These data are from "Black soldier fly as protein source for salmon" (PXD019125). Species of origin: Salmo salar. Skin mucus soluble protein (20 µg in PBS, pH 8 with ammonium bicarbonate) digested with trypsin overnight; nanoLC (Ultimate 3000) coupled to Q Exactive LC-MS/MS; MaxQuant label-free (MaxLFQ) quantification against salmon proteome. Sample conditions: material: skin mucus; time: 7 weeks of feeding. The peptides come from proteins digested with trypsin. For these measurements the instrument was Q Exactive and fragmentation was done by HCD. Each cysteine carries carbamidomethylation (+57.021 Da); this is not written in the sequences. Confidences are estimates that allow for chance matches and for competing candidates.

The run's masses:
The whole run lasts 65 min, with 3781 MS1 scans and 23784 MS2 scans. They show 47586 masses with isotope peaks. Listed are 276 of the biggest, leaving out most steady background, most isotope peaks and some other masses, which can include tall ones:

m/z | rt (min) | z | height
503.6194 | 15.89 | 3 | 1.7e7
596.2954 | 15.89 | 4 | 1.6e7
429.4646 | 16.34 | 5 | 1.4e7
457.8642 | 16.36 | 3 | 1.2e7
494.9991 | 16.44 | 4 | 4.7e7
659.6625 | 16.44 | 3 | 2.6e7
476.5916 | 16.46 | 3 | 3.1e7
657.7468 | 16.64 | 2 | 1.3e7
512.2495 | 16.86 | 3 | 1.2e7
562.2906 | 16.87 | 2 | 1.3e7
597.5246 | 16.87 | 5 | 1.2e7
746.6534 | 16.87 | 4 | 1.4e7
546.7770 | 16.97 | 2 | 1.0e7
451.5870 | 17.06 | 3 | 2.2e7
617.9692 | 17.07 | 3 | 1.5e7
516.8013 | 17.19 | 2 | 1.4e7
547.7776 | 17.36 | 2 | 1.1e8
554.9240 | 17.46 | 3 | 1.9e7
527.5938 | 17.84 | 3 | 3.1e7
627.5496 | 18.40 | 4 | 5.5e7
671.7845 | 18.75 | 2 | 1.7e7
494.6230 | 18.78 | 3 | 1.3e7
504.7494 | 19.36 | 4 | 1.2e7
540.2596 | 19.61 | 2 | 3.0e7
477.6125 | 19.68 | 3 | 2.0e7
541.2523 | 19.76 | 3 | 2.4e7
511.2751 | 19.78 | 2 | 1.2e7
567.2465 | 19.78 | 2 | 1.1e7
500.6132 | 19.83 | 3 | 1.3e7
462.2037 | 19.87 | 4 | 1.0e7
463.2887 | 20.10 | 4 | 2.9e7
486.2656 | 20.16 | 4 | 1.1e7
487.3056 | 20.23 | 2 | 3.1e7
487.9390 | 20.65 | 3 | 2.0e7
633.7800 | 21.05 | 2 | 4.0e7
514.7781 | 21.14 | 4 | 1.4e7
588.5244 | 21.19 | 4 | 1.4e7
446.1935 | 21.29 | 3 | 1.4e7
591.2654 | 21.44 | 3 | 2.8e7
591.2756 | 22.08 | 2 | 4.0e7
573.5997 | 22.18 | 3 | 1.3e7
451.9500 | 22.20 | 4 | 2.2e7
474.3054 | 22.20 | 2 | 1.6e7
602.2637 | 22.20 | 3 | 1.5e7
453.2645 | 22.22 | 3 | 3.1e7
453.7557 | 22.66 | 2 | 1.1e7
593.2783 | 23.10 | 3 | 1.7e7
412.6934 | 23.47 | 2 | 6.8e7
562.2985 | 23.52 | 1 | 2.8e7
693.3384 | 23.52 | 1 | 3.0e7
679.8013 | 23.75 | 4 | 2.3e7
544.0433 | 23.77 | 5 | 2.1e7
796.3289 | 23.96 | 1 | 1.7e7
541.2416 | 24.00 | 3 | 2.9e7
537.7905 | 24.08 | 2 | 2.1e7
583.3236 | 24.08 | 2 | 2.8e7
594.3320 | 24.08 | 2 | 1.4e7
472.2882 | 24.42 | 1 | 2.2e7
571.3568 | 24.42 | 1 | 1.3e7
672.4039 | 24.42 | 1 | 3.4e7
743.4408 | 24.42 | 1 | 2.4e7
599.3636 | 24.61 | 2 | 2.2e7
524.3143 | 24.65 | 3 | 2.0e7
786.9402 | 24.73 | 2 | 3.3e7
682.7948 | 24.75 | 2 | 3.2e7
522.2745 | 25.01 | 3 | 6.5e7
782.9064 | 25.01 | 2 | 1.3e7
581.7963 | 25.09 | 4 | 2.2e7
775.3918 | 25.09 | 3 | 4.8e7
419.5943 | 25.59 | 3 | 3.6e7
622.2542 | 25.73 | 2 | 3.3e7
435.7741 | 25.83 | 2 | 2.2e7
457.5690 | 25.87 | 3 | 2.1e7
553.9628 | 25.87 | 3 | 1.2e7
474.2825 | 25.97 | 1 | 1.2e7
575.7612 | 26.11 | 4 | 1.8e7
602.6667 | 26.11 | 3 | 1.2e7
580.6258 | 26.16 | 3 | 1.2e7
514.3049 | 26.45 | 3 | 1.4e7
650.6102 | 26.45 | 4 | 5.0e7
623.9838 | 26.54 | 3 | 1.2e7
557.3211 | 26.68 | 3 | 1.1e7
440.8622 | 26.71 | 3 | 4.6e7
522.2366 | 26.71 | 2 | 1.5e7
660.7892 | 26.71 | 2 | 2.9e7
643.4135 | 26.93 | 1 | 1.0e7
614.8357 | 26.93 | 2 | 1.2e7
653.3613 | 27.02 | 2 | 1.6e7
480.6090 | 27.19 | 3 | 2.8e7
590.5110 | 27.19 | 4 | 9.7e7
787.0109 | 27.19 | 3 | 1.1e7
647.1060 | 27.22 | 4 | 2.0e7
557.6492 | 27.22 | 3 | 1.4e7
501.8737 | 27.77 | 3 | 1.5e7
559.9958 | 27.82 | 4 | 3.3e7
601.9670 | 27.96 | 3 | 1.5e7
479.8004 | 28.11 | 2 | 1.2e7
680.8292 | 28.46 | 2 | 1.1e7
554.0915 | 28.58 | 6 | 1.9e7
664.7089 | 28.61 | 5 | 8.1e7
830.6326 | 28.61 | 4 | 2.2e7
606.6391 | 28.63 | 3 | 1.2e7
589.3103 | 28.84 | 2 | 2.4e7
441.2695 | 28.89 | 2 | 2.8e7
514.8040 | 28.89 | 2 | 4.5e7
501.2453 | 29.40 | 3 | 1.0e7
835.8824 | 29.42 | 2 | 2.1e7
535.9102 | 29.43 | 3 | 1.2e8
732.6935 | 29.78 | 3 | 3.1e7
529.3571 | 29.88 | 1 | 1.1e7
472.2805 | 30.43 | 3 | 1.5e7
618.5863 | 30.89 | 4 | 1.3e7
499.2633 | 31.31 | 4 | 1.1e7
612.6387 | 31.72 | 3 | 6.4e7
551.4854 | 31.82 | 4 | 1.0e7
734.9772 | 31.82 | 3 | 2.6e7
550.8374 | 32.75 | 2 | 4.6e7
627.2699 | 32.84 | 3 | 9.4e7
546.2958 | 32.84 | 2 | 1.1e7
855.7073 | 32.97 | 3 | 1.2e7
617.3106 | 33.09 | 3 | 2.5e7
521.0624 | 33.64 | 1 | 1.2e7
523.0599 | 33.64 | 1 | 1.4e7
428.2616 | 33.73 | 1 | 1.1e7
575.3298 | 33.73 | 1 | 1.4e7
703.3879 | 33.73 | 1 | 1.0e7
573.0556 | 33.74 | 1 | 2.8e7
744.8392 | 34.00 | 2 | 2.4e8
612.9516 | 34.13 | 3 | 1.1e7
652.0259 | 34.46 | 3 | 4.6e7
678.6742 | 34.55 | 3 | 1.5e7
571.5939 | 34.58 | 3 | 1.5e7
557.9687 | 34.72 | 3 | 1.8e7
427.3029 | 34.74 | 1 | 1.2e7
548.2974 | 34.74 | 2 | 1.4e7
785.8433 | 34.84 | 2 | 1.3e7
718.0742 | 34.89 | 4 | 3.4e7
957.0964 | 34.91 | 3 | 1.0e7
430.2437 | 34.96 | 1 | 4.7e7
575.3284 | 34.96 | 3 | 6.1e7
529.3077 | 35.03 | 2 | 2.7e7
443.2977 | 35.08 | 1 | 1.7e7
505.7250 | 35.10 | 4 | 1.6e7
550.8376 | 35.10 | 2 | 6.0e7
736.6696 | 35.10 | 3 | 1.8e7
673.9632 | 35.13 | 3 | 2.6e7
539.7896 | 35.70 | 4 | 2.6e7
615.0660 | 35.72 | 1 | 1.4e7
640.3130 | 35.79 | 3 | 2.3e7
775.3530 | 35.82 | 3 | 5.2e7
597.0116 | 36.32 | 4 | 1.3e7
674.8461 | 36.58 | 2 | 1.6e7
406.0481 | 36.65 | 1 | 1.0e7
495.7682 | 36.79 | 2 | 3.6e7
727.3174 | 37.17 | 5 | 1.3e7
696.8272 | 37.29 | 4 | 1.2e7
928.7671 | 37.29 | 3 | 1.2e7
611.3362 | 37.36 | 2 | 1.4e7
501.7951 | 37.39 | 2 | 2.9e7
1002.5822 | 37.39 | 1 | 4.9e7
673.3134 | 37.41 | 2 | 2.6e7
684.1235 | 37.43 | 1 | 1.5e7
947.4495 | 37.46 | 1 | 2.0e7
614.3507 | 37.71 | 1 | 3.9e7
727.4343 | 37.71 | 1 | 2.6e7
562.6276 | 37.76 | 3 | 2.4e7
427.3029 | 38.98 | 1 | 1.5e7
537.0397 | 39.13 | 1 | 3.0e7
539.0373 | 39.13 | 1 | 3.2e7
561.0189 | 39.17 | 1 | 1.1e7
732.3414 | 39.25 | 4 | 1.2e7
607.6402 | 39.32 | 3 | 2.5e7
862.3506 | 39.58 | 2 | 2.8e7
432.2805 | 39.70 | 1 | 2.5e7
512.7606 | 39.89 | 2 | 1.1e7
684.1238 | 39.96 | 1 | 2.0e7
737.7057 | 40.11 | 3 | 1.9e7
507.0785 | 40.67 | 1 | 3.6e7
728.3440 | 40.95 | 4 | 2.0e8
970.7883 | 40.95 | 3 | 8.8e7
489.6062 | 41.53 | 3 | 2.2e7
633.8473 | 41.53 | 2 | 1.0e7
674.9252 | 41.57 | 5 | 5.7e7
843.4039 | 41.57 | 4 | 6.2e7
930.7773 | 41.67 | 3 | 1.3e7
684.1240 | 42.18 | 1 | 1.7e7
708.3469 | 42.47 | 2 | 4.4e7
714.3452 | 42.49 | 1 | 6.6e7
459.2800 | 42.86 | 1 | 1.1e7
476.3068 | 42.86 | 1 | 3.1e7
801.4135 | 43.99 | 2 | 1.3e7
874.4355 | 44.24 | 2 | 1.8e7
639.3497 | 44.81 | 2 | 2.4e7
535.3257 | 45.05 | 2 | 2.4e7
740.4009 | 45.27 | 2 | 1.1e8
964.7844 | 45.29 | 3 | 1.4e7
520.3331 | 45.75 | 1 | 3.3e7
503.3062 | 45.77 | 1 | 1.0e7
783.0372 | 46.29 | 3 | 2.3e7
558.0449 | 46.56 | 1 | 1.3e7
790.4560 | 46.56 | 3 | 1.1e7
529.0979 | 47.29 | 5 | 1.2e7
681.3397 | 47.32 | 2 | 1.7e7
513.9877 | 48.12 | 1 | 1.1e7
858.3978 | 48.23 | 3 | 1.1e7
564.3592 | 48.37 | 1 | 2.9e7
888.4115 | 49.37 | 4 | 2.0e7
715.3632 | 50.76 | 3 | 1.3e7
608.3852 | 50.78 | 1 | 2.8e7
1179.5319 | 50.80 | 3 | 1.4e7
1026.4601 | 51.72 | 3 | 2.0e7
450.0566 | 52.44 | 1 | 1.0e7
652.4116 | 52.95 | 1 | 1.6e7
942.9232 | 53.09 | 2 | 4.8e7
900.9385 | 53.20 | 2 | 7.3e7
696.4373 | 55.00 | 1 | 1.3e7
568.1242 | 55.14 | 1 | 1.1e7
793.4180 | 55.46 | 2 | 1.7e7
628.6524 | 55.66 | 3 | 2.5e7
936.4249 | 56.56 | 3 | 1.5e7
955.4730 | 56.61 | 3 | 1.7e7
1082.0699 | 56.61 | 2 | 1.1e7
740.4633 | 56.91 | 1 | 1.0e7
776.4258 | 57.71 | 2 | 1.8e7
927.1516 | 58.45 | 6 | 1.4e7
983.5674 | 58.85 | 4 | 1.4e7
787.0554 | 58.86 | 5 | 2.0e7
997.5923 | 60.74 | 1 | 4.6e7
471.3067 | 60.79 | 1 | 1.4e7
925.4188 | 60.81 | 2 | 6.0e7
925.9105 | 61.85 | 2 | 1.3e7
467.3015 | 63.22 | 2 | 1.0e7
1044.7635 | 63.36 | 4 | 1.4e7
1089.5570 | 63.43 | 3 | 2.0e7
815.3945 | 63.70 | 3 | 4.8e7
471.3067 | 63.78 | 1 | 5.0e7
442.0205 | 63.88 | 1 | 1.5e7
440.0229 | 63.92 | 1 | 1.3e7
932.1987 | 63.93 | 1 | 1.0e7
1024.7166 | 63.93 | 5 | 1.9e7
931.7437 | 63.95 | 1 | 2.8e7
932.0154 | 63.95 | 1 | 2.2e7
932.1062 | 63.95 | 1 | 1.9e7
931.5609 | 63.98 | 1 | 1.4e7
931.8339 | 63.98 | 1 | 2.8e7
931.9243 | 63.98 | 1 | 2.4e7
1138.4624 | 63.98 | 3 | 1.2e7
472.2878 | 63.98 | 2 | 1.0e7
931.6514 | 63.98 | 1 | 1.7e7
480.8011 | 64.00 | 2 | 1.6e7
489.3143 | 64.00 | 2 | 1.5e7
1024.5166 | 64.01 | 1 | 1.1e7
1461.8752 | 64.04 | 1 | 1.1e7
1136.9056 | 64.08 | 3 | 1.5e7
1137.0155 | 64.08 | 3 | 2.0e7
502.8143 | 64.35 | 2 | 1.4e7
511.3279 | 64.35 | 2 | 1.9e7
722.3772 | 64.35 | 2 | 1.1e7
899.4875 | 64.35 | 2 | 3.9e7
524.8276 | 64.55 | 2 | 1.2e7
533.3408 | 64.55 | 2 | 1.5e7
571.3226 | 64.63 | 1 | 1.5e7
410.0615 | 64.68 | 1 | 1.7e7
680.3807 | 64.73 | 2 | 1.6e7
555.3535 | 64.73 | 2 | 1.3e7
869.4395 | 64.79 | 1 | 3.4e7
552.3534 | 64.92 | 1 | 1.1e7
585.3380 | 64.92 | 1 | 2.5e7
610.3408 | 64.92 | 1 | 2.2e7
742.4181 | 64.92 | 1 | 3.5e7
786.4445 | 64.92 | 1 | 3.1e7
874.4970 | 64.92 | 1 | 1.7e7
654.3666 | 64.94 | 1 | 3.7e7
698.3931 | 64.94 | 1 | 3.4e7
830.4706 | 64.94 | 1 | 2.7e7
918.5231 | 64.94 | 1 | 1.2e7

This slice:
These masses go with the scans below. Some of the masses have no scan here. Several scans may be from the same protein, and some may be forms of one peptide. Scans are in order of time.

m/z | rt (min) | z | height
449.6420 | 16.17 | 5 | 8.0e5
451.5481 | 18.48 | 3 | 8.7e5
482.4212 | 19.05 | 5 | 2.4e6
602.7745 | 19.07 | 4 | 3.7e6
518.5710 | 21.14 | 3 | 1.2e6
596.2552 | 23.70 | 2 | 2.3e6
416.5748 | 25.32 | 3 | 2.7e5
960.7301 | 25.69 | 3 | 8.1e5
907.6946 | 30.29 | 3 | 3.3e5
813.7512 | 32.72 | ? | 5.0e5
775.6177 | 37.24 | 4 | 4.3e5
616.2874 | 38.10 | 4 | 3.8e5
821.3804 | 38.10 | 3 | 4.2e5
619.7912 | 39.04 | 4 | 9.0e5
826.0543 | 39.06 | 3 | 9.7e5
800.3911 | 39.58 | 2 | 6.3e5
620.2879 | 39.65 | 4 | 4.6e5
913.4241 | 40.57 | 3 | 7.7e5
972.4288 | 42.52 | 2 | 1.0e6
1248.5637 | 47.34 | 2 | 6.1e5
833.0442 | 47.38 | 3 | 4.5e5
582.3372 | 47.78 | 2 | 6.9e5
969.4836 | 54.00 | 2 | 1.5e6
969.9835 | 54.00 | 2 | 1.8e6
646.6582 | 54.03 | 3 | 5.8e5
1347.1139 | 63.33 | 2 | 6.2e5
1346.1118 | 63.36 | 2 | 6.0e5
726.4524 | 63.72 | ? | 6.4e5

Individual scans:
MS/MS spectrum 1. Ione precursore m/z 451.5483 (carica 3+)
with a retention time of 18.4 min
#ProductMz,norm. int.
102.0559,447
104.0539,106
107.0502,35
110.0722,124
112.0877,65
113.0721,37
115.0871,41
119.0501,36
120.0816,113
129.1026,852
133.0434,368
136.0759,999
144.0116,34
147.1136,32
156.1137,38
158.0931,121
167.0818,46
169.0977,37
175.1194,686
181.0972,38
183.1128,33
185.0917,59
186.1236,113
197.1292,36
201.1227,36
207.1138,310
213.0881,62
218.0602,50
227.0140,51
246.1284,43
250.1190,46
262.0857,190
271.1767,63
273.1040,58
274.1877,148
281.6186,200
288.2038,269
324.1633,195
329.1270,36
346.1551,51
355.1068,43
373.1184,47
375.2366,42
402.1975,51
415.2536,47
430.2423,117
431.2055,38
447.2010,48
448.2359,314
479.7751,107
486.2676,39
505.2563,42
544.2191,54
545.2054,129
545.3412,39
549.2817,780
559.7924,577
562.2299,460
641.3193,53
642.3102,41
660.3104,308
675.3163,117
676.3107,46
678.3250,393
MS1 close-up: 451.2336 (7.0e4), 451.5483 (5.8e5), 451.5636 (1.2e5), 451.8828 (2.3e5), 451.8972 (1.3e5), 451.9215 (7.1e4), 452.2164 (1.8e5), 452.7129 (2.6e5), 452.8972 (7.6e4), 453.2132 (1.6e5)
Likeliest peptide: CGKTDIETCLR, probability 0.99
Matched peaks: 175.12 is y1, 288.20 is y2, 448.24 is y3, 549.28 is y4, 678.33 is y5, 218.06 is b2, 346.16 is b3, 447.20 is b4, 562.23 is b5, 281.62 is b5^2, 675.32 is b6, 158.09 is y1-NH3, 271.18 is y2-NH3, 431.21 is y3-NH3, 660.31 is y5-H2O, 329.13 is b3-NH3, 544.22 is b5-H2O, 545.21 is b5-NH3, 273.10 is b5-NH3^2, 133.04 is a1, 186.12 is int(GK), 262.09 is int(TC), 402.20 is int(GKTD), 102.06 is immonium E, 112.09 is immonium R-NH3

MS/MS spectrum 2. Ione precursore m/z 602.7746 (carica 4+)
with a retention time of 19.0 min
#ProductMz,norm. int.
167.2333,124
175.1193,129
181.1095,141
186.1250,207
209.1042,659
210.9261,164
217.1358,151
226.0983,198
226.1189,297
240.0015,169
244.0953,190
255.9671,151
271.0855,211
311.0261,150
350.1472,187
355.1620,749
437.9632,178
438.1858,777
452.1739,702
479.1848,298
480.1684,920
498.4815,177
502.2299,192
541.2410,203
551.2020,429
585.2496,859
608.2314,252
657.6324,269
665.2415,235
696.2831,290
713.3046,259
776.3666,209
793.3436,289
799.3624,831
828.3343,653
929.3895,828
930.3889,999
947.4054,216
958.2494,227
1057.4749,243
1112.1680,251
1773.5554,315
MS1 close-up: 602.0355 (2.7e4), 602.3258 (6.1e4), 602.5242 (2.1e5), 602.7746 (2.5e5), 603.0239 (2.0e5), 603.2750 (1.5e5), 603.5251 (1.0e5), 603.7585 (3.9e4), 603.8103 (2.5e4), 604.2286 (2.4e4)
Likeliest peptide: QCAHAGGKPQEWKTDQFCMK selected as M+1, probability 0.90
Matched peaks: 438.19 is y3, 585.25 is y4, 713.30 is y5, 828.33 is y6, 929.39 is y7, 1057.47 is y8, 799.36 is y12^2, 696.28 is y5-NH3, 271.09 is b2-H2O, 479.18 is b4-H2O, 480.17 is b4-NH3, 551.20 is b5-NH3, 608.23 is b6-NH3, 665.24 is b7-NH3, 793.34 is b8-NH3, 181.11 is int(AH-CO), 209.10 is int(AH), 226.12 is int(PQ), 355.16 is int(PQE), 541.24 is int(PQEW), 930.39 is y7 isotope

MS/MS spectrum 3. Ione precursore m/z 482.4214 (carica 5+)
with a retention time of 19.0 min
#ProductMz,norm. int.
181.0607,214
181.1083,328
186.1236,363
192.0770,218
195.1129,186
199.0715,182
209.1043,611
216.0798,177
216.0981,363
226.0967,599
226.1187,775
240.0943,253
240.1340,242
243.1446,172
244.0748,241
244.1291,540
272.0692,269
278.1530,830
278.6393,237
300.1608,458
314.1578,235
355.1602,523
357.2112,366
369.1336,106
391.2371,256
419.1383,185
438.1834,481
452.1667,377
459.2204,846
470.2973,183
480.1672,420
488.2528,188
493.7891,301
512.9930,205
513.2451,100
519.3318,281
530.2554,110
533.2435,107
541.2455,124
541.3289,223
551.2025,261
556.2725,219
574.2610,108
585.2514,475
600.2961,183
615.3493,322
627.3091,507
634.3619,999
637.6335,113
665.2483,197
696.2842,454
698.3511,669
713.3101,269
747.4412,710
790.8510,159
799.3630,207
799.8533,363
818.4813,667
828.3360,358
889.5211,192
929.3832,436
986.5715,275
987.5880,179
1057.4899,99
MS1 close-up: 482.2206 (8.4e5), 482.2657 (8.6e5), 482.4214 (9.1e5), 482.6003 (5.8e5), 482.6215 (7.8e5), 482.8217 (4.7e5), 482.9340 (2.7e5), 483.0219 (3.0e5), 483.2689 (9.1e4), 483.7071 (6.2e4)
Likeliest peptide: QCAHAGGKPQEWKTDQFCMK selected as M+1, probability 0.90
Matched peaks: 278.15 is y2, 438.18 is y3, 585.25 is y4, 713.31 is y5, 828.34 is y6, 929.38 is y7, 799.36 is y12^2, 533.24 is y12^3, 637.63 is y16^3, 696.28 is y5-NH3, 790.85 is y12-NH3^2, 272.07 is b2-NH3, 480.17 is b4-NH3, 240.09 is b4-H2O^2, 551.20 is b5-NH3, 665.25 is b7-NH3, 243.14 is int(GGK), 355.16 is int(PQE), 369.13 is int(CAH)

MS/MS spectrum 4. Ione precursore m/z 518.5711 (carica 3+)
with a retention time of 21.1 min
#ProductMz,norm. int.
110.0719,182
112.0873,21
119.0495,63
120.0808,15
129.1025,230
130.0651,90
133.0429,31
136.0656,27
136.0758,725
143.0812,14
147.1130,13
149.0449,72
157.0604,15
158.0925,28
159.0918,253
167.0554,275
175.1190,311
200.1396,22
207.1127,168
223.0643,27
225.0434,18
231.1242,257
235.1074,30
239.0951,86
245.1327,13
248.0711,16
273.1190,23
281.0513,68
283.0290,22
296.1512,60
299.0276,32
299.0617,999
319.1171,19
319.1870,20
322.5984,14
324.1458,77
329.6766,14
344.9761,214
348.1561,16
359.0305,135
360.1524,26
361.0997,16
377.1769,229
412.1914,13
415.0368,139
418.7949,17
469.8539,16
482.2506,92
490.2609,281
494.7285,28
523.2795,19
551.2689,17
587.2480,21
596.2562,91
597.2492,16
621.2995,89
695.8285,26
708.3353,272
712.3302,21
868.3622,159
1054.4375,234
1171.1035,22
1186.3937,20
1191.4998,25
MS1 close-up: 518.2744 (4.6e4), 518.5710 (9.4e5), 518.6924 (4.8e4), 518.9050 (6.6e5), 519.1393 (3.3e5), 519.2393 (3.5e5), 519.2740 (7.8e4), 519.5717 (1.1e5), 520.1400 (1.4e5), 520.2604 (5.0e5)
Likeliest peptide: YAKHWCSMLSDR, probability 0.99
Matched peaks: 175.12 is y1, 377.18 is y3, 490.26 is y4, 621.30 is y5, 708.34 is y6, 868.36 is y7, 1054.44 is y8, 1191.50 is y9, 596.26 is y9^2, 695.83 is y11^2, 235.11 is b2, 158.09 is y1-NH3, 273.12 is y2-NH3, 360.15 is y3-NH3, 587.25 is y9-H2O^2, 482.25 is b4-H2O, 207.11 is a2, 200.14 is int(AK), 245.13 is int(ML), 248.07 is int(CS), 296.15 is int(HW-CO), 324.15 is int(HW), 523.28 is int(AKHW), 110.07 is immonium H, 112.09 is immonium R-NH3, 133.04 is immonium C(cam), 136.08 is immonium Y, 159.09 is immonium W

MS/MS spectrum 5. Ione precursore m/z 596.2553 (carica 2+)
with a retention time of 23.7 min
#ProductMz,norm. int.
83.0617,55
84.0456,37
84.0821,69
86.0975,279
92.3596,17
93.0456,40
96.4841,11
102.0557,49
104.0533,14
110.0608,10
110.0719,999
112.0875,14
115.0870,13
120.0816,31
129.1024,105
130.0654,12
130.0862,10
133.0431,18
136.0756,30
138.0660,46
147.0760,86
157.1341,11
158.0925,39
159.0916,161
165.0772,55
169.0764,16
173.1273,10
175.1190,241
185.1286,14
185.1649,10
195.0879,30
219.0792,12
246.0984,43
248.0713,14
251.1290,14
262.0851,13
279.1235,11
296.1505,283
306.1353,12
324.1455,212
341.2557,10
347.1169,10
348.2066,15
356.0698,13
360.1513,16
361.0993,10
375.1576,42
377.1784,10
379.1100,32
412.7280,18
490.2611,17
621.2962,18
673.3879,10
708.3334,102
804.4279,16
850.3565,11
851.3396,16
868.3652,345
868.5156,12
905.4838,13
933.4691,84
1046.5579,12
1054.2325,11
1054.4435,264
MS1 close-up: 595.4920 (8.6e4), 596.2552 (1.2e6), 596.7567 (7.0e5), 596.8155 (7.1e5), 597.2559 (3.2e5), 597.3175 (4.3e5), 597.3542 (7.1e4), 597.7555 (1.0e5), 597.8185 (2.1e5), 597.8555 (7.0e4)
Relative to scan 4, this peptide measures about 362.20 Da lighter. Recurring here: that scan's y1, y3, y4, y5, y6, y7 and y8.
Likeliest peptide: HWCSMLSDR, probability 0.99
Matched peaks: 175.12 is y1, 377.18 is y3, 490.26 is y4, 621.30 is y5, 708.33 is y6, 868.37 is y7, 1054.44 is y8, 324.15 is b2, 158.09 is y1-NH3, 360.15 is y3-NH3, 850.36 is y7-H2O, 851.34 is y7-NH3, 306.14 is b2-H2O, 296.15 is a2, 219.08 is int(SM), 248.07 is int(CS), 347.12 is int(WC), 361.10 is int(CSM-H2O), 379.11 is int(CSM), 86.10 is immonium L/I, 104.05 is immonium M, 110.07 is immonium H, 112.09 is immonium R-NH3, 133.04 is immonium C(cam), 159.09 is immonium W

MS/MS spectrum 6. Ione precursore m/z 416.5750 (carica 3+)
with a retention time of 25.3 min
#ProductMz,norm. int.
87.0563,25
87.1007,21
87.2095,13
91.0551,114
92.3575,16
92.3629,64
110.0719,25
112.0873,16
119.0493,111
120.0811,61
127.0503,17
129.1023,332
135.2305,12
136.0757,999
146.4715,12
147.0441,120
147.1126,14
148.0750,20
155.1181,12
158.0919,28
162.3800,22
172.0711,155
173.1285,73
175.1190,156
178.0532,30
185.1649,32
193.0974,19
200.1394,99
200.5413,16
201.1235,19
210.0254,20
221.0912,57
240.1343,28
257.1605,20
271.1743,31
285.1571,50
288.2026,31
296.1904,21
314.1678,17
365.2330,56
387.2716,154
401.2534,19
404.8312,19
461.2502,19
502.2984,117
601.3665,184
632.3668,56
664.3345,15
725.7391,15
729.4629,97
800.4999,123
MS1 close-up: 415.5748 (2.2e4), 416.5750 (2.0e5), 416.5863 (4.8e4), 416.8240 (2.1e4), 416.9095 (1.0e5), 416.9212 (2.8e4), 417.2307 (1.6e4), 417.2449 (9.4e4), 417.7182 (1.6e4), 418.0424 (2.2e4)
Likeliest peptide: YGNIAKVDVIR, probability 0.99
Matched peaks: 175.12 is y1, 288.20 is y2, 387.27 is y3, 502.30 is y4, 601.37 is y5, 729.46 is y6, 365.23 is y6^2, 800.50 is y7, 221.09 is b2, 158.09 is y1-NH3, 271.17 is y2-NH3, 193.10 is a2, 172.07 is int(GN), 200.14 is int(AK), 285.16 is int(GNI), 87.06 is immonium N, 112.09 is immonium R-NH3, 136.08 is immonium Y

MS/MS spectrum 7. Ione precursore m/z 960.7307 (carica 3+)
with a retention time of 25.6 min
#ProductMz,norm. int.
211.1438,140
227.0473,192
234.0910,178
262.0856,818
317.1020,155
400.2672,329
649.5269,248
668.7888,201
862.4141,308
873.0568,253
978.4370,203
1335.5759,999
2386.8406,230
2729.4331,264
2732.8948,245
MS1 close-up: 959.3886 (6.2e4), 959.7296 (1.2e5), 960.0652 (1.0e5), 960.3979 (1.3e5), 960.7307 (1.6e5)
Likeliest peptide: TCPLSMQYQECGSPCTDTCSNPKR selected as M+3, probability 0.60
Matched peaks: 400.27 is y3, 862.41 is y7, 1335.58 is y11, 262.09 is b2, 234.09 is a2, 211.14 is int(PL)

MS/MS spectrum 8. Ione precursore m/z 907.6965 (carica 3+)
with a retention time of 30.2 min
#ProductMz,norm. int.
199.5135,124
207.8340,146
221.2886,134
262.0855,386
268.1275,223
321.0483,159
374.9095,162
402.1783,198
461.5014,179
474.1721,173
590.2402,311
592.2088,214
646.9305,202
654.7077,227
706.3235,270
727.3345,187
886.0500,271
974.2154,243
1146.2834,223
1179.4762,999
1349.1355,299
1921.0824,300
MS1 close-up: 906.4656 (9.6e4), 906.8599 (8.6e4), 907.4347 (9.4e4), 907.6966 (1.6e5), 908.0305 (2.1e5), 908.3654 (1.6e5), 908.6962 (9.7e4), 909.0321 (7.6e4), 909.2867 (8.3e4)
Likeliest peptide: TCPLSMQYQECGSPCTDTCSNPK, probability 0.60
Matched peaks: 706.32 is y6, 1179.48 is y10, 590.24 is y10^2, 262.09 is b2, 402.18 is y7-H2O^2

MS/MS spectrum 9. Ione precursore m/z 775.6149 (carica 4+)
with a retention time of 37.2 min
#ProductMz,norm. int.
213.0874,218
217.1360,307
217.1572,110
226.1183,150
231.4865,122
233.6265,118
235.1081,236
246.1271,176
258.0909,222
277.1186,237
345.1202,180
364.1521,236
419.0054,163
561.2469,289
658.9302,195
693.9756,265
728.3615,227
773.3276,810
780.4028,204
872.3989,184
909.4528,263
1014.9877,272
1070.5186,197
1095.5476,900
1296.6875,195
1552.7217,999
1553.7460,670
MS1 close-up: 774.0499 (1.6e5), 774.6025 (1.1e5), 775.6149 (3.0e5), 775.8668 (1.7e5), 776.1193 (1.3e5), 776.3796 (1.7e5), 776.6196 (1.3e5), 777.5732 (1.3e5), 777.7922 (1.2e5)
Likeliest peptide: NKASCPDVAQSFEIPCSLSVENERYAK, probability 0.90
Matched peaks: 780.40 is y6, 909.45 is y7, 1095.55 is y9, 728.36 is y12^2, 1552.72 is y13, 1014.99 is y17^2, 561.25 is b5, 773.33 is b7, 872.40 is b8, 1070.52 is y18-NH3^2, 226.12 is b2-NH3, 213.09 is int(PD), 235.11 is int(SF), 258.09 is int(CP), 277.12 is int(FE), 364.15 is int(SFE)

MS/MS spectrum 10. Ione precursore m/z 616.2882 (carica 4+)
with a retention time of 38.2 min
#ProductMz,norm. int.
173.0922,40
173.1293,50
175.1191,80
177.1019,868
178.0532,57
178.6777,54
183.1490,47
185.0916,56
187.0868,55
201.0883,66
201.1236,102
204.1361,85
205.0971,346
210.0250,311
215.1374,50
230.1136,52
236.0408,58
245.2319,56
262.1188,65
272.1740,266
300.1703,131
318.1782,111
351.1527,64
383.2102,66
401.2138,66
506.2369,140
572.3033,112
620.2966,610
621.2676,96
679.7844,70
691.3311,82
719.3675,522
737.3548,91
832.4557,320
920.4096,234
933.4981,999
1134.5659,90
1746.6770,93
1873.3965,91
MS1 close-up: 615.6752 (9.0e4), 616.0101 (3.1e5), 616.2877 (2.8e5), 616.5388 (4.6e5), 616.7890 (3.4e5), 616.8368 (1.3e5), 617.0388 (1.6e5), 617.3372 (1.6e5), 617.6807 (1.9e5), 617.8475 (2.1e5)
Likeliest peptide: GFGFVKYDNAEDAKDALDGMNGK, probability 0.90
Matched peaks: 204.14 is y2, 318.18 is y3, 506.24 is y5, 621.27 is y6, 920.41 is y9, 205.10 is b2, 262.12 is b3, 187.09 is b2-H2O, 177.10 is a2

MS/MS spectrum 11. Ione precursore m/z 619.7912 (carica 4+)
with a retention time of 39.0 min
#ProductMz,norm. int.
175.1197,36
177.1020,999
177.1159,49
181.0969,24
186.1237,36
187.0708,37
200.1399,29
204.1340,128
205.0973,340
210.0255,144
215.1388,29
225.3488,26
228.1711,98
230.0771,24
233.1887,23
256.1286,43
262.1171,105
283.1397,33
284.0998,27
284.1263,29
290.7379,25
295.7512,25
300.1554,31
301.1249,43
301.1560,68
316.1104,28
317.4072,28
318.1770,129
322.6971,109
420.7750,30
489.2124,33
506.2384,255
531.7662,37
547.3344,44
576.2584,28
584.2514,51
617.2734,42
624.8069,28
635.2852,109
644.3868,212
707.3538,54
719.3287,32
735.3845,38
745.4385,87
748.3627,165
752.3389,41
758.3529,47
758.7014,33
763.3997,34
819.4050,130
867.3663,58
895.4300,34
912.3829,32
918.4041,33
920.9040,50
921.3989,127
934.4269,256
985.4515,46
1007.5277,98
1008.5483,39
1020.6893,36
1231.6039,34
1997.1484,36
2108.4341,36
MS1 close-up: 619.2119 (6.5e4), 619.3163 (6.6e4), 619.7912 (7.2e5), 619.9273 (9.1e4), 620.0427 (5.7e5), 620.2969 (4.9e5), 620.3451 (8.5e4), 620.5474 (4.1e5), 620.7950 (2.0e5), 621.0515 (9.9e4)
Likeliest peptide: GFGFVKYDNAEDAKDALEGMNGK, probability 0.99
Matched peaks: 204.13 is y2, 318.18 is y3, 506.24 is y5, 635.29 is y6, 748.36 is y7, 819.41 is y8, 934.43 is y9, 531.77 is y10^2, 624.81 is y12^2, 920.90 is y17^2, 205.10 is b2, 262.12 is b3, 758.35 is b21^3, 186.12 is y2-H2O, 301.16 is y3-NH3, 489.21 is y5-NH3, 617.27 is y6-H2O, 912.38 is y17-NH3^2, 177.10 is a2, 187.07 is int(DA), 200.14 is int(AK), 228.17 is int(VK), 230.08 is int(DN), 300.16 is int(DAL)

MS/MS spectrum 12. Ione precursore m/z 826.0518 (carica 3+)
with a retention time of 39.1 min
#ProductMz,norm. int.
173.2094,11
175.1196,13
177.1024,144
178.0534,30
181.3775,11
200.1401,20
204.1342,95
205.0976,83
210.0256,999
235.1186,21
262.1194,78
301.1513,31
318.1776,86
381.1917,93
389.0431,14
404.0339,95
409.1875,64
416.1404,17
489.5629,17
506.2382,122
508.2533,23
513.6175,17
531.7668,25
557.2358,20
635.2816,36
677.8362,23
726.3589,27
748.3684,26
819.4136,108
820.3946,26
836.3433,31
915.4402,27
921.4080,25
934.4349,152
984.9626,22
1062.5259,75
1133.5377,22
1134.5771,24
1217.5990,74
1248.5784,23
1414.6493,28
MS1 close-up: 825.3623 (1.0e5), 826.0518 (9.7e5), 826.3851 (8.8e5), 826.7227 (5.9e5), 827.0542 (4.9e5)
The same neutral mass as scan 11, in a different charge state and at about the same time. The peaks in common include that scan's y2, y3, y5, y6, y7, y8, y9 and y10^2.
Likeliest peptide: GFGFVKYDNAEDAKDALEGMNGK, probability 0.99
Matched peaks: 204.13 is y2, 318.18 is y3, 506.24 is y5, 635.28 is y6, 748.37 is y7, 819.41 is y8, 934.43 is y9, 1062.53 is y10, 531.77 is y10^2, 1248.58 is y12, 984.96 is y18^2, 205.10 is b2, 262.12 is b3, 409.19 is b4, 508.25 is b5, 301.15 is y3-NH3, 177.10 is a2, 381.19 is a4, 200.14 is int(AK)

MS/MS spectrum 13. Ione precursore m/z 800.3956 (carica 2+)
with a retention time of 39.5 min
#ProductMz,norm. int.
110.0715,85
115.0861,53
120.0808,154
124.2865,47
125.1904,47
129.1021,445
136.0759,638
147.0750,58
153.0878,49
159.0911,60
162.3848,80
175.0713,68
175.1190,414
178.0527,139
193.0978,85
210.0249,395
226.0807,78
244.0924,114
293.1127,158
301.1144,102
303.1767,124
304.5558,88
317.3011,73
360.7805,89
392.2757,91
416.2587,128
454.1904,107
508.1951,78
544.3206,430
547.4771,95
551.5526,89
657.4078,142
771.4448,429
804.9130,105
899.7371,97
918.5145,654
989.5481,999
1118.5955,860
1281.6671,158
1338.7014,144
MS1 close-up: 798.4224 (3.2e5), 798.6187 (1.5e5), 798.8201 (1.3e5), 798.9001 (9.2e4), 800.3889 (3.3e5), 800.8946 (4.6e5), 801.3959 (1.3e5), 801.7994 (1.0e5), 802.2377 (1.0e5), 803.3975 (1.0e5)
Likeliest peptide: SSSGYEAFNIQLQR, probability 0.99
Matched peaks: 175.12 is y1, 303.18 is y2, 416.26 is y3, 544.32 is y4, 657.41 is y5, 771.44 is y6, 918.51 is y7, 989.55 is y8, 1118.60 is y9, 1281.67 is y10, 1338.70 is y11, 175.07 is b2, 244.09 is b3-H2O, 301.11 is b4-H2O, 147.08 is a2, 293.11 is int(YE), 120.08 is immonium F, 136.08 is immonium Y

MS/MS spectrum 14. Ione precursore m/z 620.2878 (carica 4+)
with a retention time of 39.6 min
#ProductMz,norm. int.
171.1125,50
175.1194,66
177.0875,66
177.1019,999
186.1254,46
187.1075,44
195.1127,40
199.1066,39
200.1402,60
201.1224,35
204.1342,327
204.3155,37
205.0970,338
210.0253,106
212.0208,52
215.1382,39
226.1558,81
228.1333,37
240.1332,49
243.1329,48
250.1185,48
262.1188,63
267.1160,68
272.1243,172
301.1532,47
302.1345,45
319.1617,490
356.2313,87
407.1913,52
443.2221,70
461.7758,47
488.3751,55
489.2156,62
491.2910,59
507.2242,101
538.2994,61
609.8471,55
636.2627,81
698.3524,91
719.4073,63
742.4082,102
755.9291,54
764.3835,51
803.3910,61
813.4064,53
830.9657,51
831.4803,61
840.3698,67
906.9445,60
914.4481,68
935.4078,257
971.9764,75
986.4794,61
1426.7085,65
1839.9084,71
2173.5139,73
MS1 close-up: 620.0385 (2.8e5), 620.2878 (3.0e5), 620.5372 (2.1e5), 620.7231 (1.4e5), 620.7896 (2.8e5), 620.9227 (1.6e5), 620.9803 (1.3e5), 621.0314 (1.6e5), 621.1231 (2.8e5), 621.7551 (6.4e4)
Against scan 10, this peptide measures about 16.00 Da heavier. Shared peaks include scan 10's b2, b3 and y2.
Likeliest peptide: GFGFVKYDNAEDAKDALDGM[Oxidation]NGK, probability 0.60
Matched peaks: 204.13 is y2, 840.37 is y16^2, 205.10 is b2, 262.12 is b3, 914.45 is b8, 186.13 is y2-H2O, 187.11 is y2-NH3, 301.15 is y3-NH3, 177.10 is a2, 407.19 is int(KYD), 538.30 is int(FVKY)

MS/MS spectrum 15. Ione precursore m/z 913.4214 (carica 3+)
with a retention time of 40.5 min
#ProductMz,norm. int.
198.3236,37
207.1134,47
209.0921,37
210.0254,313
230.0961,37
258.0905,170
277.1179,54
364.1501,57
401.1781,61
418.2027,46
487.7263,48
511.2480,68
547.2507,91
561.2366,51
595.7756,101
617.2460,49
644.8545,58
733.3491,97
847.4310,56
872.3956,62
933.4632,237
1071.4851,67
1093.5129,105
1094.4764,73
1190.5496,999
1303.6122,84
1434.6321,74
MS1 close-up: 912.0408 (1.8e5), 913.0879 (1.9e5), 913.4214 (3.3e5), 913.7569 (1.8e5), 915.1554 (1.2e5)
Likeliest peptide: NKASCPDVAQSFEIPCSLSVENER selected as M+1, probability 0.90
Matched peaks: 418.20 is y3, 547.25 is y4, 733.35 is y6, 933.46 is y8, 1093.51 is y9, 1190.55 is y10, 595.78 is y10^2, 1303.61 is y11, 561.24 is b5, 872.40 is b8, 1071.49 is b10, 1434.63 is b13, 401.18 is y3-NH3, 230.10 is int(CP-CO), 258.09 is int(CP), 277.12 is int(FE), 364.15 is int(SFE), 511.25 is int(PDVAQ)

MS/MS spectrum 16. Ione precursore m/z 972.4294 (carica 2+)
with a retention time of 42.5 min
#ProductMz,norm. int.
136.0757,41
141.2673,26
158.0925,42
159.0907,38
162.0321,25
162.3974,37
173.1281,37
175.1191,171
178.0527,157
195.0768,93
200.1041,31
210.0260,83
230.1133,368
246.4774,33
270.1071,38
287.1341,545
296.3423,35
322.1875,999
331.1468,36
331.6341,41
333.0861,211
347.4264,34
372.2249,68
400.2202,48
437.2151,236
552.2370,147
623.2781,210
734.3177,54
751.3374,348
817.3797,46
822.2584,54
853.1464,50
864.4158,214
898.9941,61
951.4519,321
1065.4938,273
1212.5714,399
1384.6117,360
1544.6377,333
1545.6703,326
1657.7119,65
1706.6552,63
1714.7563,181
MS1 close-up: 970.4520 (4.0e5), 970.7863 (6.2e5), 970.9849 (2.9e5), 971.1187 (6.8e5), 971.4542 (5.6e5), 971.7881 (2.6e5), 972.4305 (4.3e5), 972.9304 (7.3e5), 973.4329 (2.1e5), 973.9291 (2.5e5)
Likeliest peptide: TQGLCGDFNSIQADDFR, probability 0.99
Matched peaks: 175.12 is y1, 322.19 is y2, 437.22 is y3, 552.24 is y4, 623.28 is y5, 751.34 is y6, 864.42 is y7, 951.45 is y8, 1065.49 is y9, 1212.57 is y10, 1384.61 is y12, 1544.64 is y13, 1657.71 is y14, 1714.76 is y15, 230.11 is b2, 287.13 is b3, 400.22 is b4, 158.09 is y1-NH3, 734.32 is y6-NH3, 270.11 is b3-NH3, 372.22 is a4, 200.10 is int(QA), 333.09 is int(CGD)

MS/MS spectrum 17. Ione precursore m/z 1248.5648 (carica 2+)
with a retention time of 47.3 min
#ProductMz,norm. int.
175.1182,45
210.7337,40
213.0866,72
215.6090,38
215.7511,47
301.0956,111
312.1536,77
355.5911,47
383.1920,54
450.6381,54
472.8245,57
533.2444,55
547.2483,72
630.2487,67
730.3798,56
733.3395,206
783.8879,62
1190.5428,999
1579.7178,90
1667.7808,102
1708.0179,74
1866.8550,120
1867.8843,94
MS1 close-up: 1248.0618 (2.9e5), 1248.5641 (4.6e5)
Likeliest peptide: ASCPDVAQSFEIPCSLSVENER selected as M+1, probability 0.90
Matched peaks: 175.12 is y1, 547.25 is y4, 733.34 is y6, 1190.54 is y10, 1579.72 is y13, 630.25 is b6, 301.10 is b3-H2O, 213.09 is int(PD), 312.15 is int(PDV), 383.19 is int(PDVA)

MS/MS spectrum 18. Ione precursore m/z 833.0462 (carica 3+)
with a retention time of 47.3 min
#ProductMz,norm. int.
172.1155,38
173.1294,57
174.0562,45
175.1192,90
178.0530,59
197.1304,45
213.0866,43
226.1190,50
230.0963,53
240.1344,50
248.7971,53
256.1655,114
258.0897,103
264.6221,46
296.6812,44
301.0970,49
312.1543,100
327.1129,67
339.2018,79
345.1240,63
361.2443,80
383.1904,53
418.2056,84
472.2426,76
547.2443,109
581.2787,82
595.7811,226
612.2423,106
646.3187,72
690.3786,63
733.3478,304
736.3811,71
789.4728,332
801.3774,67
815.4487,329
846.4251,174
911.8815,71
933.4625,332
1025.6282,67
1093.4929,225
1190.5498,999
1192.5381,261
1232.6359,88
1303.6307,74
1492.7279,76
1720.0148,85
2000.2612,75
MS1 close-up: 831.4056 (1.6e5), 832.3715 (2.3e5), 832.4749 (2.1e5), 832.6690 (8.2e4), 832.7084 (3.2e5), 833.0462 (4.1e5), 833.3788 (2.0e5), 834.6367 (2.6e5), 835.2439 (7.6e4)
Likeliest peptide: ASCPDVAQSFEIPCSLSVENER selected as M+2, probability 0.90
Matched peaks: 175.12 is y1, 418.21 is y3, 547.24 is y4, 646.32 is y5, 733.35 is y6, 846.43 is y7, 933.46 is y8, 1093.49 is y9, 1190.55 is y10, 595.78 is y10^2, 1303.63 is y11, 301.10 is b3-H2O, 612.24 is b6-H2O, 213.09 is int(PD), 230.10 is int(CP-CO), 258.09 is int(CP), 312.15 is int(PDV), 327.11 is int(SCP-H2O), 345.12 is int(SCP), 383.19 is int(PDVA)

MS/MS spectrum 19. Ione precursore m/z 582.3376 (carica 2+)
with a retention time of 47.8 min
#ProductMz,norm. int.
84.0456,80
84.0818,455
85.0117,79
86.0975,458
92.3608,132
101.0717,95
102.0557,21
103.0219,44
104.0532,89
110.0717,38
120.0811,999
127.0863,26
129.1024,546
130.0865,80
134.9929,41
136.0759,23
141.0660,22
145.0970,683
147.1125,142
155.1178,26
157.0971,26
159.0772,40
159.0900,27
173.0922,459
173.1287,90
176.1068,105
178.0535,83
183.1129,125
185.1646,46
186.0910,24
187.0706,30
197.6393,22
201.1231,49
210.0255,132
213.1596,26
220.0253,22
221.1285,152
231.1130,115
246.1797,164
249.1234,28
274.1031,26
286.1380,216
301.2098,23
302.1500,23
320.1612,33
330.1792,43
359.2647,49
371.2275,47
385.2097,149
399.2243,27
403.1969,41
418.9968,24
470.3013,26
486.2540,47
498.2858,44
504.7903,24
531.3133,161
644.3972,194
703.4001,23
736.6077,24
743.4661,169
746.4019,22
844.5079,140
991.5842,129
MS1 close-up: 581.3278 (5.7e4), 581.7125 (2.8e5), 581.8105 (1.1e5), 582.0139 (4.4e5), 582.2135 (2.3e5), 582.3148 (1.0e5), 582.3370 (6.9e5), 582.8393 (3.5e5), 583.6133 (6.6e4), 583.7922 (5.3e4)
Likeliest peptide: TAFTVLGDIVK, probability 0.99
Matched peaks: 147.11 is y1, 246.18 is y2, 359.26 is y3, 531.31 is y5, 644.40 is y6, 743.47 is y7, 844.51 is y8, 991.58 is y9, 173.09 is b2, 320.16 is b3, 129.10 is y1-H2O, 130.09 is y1-NH3, 302.15 is b3-H2O, 403.20 is b4-H2O, 145.10 is a2, 173.13 is int(TV-CO), 183.11 is int(TV-H2O), 185.16 is int(VL-CO), 201.12 is int(TV), 213.16 is int(VL), 221.13 is int(FT-CO), 231.11 is int(FT-H2O), 249.12 is int(FT), 286.14 is int(LGD), 371.23 is int(TVLG), 385.21 is int(VLGD), 399.22 is int(LGDI), 84.08 is immonium K-NH3, 86.10 is immonium L/I, 120.08 is immonium F

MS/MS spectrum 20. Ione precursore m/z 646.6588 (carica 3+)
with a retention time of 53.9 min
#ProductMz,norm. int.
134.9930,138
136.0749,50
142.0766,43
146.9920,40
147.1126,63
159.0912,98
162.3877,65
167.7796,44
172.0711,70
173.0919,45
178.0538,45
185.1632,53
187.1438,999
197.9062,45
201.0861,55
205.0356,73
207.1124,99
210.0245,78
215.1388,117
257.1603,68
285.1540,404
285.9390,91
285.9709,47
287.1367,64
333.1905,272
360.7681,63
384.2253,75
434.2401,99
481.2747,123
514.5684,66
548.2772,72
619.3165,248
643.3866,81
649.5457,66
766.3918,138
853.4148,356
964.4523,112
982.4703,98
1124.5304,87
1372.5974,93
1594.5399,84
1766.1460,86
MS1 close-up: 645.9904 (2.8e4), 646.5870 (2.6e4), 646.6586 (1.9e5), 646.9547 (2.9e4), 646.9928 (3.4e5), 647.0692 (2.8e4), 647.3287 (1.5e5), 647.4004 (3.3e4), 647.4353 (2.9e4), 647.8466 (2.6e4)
Likeliest peptide: TINGLVEGTAESFANTWK, probability 0.99
Matched peaks: 147.11 is y1, 333.19 is y2, 434.24 is y3, 548.28 is y4, 619.32 is y5, 766.39 is y6, 853.41 is y7, 982.47 is y8, 215.14 is b2, 964.45 is y8-H2O, 481.27 is b5-H2O, 187.14 is a2, 172.07 is int(NG), 173.09 is int(TA), 201.09 is int(AE), 285.15 is int(ING), 287.14 is int(ANT), 384.23 is int(NGLV), 159.09 is immonium W

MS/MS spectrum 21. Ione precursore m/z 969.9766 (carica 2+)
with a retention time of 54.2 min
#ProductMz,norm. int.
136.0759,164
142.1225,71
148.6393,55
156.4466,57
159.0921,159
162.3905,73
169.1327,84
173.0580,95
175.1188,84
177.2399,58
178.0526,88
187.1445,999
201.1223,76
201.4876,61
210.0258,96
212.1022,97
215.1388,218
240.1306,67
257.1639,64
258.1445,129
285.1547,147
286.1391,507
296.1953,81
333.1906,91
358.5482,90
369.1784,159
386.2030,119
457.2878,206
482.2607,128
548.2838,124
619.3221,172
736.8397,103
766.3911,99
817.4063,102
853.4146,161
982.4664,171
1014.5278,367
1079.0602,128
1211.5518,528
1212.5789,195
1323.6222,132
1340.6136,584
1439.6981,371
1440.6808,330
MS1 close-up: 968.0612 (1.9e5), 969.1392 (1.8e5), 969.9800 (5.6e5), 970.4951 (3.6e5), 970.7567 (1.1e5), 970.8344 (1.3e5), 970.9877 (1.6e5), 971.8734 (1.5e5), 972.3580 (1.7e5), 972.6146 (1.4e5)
Against scan 20, the neutral mass is about 0.98 Da heavier. Shared peaks include scan 20's b2, y2, y4, y5, y6, y7 and y8.
Likeliest peptide: TIN[Deamidated]GLVEGTAESFANTWK, probability 0.85
Matched peaks: 333.19 is y2, 548.28 is y4, 619.32 is y5, 766.39 is y6, 853.41 is y7, 982.47 is y8, 1340.61 is y12, 1439.70 is y13, 215.14 is b2, 369.18 is b4-H2O, 482.26 is b5-H2O, 187.14 is a2, 173.06 is int(N[Deamidated]G), 286.14 is int(IN[Deamidated]G), 159.09 is immonium W

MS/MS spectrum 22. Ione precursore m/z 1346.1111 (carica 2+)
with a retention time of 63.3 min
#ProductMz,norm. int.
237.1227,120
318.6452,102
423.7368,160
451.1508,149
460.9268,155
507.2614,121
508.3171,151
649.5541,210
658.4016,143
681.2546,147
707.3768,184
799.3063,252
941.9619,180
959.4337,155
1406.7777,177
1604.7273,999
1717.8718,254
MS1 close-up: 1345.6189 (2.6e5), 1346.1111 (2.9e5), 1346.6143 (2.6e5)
Likeliest peptide: TYDGDFFQLPYTCNYVLSSLCK, probability 0.60
Matched peaks: 507.26 is y4, 707.38 is y6, 1604.73 is y13, 681.25 is b6-H2O, 237.12 is a2, 799.31 is int(PYTCNY)

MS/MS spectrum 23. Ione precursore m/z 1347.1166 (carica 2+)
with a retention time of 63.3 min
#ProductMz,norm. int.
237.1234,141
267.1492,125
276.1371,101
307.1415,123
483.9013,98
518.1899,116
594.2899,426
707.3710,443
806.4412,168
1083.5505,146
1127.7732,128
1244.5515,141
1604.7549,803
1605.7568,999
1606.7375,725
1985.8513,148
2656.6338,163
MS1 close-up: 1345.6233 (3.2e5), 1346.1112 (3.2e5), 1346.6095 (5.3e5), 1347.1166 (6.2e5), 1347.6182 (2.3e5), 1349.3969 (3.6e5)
Likeliest peptide: TYDGDFFQLPYTCNYVLSSLCK selected as M+2, probability 0.90
Matched peaks: 307.14 is y2, 594.29 is y5, 707.37 is y6, 806.44 is y7, 1083.55 is y9, 1604.75 is y13, 237.12 is a2, 1605.76 is y13 isotope

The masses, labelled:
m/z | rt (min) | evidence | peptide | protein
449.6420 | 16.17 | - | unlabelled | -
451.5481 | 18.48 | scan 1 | CGKTDIETCLR | LOW QUALITY PROTEIN: mucin-2 (A0ABM3CDV4)
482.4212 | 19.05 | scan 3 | QCAHAGGKPQEWKTDQFCMK selected as M+1 | LOW QUALITY PROTEIN: mucin-2 (A0ABM3CDV4)
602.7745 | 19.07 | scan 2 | QCAHAGGKPQEWKTDQFCMK selected as M+1 | LOW QUALITY PROTEIN: mucin-2 (A0ABM3CDV4)
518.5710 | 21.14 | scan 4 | YAKHWCSMLSDR | LOW QUALITY PROTEIN: mucin-2 (A0ABM3CDV4)
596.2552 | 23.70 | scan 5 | HWCSMLSDR | LOW QUALITY PROTEIN: mucin-2 (A0ABM3CDV4)
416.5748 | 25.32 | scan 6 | YGNIAKVDVIR | Cold-inducible RNA-binding protein B isoform X1 (A0A1S3M0M4)
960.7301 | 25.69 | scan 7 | TCPLSMQYQECGSPCTDTCSNPKR selected as M+3 (uncertain) | LOW QUALITY PROTEIN: mucin-2 (A0ABM3CDV4), if the peptide is right
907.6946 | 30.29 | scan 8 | TCPLSMQYQECGSPCTDTCSNPK (uncertain) | LOW QUALITY PROTEIN: mucin-2 (A0ABM3CDV4), if the peptide is right
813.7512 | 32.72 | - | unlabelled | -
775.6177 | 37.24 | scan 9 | NKASCPDVAQSFEIPCSLSVENERYAK | LOW QUALITY PROTEIN: mucin-2 (A0ABM3CDV4)
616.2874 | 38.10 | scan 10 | GFGFVKYDNAEDAKDALDGMNGK | Cold-inducible RNA-binding protein B isoform X1 (A0A1S3M0M4)
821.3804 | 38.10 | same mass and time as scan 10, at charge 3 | GFGFVKYDNAEDAKDALDGMNGK | Cold-inducible RNA-binding protein B isoform X1 (A0A1S3M0M4)
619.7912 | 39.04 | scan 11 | GFGFVKYDNAEDAKDALEGMNGK | a variant or close relative of Cold-inducible RNA-binding protein B isoform X1 (A0A1S3M0M4)
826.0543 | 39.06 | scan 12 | GFGFVKYDNAEDAKDALEGMNGK | a variant or close relative of Cold-inducible RNA-binding protein B isoform X1 (A0A1S3M0M4)
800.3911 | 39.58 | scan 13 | SSSGYEAFNIQLQR | LOW QUALITY PROTEIN: mucin-2 (A0ABM3CDV4)
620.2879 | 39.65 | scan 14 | GFGFVKYDNAEDAKDALDGM[Oxidation]NGK (uncertain) | Cold-inducible RNA-binding protein B isoform X1 (A0A1S3M0M4), if the peptide is right
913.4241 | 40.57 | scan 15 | NKASCPDVAQSFEIPCSLSVENER selected as M+1 | LOW QUALITY PROTEIN: mucin-2 (A0ABM3CDV4)
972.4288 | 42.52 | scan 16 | TQGLCGDFNSIQADDFR | LOW QUALITY PROTEIN: mucin-2 (A0ABM3CDV4)
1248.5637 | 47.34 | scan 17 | ASCPDVAQSFEIPCSLSVENER selected as M+1 | LOW QUALITY PROTEIN: mucin-2 (A0ABM3CDV4)
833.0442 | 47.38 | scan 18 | ASCPDVAQSFEIPCSLSVENER selected as M+2 | LOW QUALITY PROTEIN: mucin-2 (A0ABM3CDV4)
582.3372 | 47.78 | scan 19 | TAFTVLGDIVK | LOW QUALITY PROTEIN: mucin-2 (A0ABM3CDV4)
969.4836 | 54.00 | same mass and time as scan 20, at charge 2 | TINGLVEGTAESFANTWK | LOW QUALITY PROTEIN: mucin-2 (A0ABM3CDV4)
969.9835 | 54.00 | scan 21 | TIN[Deamidated]GLVEGTAESFANTWK | LOW QUALITY PROTEIN: mucin-2 (A0ABM3CDV4)
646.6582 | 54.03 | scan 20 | TINGLVEGTAESFANTWK | LOW QUALITY PROTEIN: mucin-2 (A0ABM3CDV4)
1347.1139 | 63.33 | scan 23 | TYDGDFFQLPYTCNYVLSSLCK selected as M+2 | LOW QUALITY PROTEIN: mucin-2 (A0ABM3CDV4)
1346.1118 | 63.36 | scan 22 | TYDGDFFQLPYTCNYVLSSLCK (uncertain) | LOW QUALITY PROTEIN: mucin-2 (A0ABM3CDV4), if the peptide is right
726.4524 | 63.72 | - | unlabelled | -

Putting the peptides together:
- Scans 1, 2, 3, 4, 5, 9, 13, 15, 16, 17, 18, 19, 20, 21 and 23: 12 peptides of LOW QUALITY PROTEIN: mucin-2 (LOC106592222, A0ABM3CDV4). These scans cover residues 66-101, 293-312, 443-464 and 542-612 of its 2507 residues. Scans 7, 8 and 22 may belong here too.
- Scans 6, 10, 11 and 12: 3 peptides of Cold-inducible RNA-binding protein B isoform X1 (LOC106569552, A0A1S3M0M4) or of its close relatives. Scan 14 may belong here too.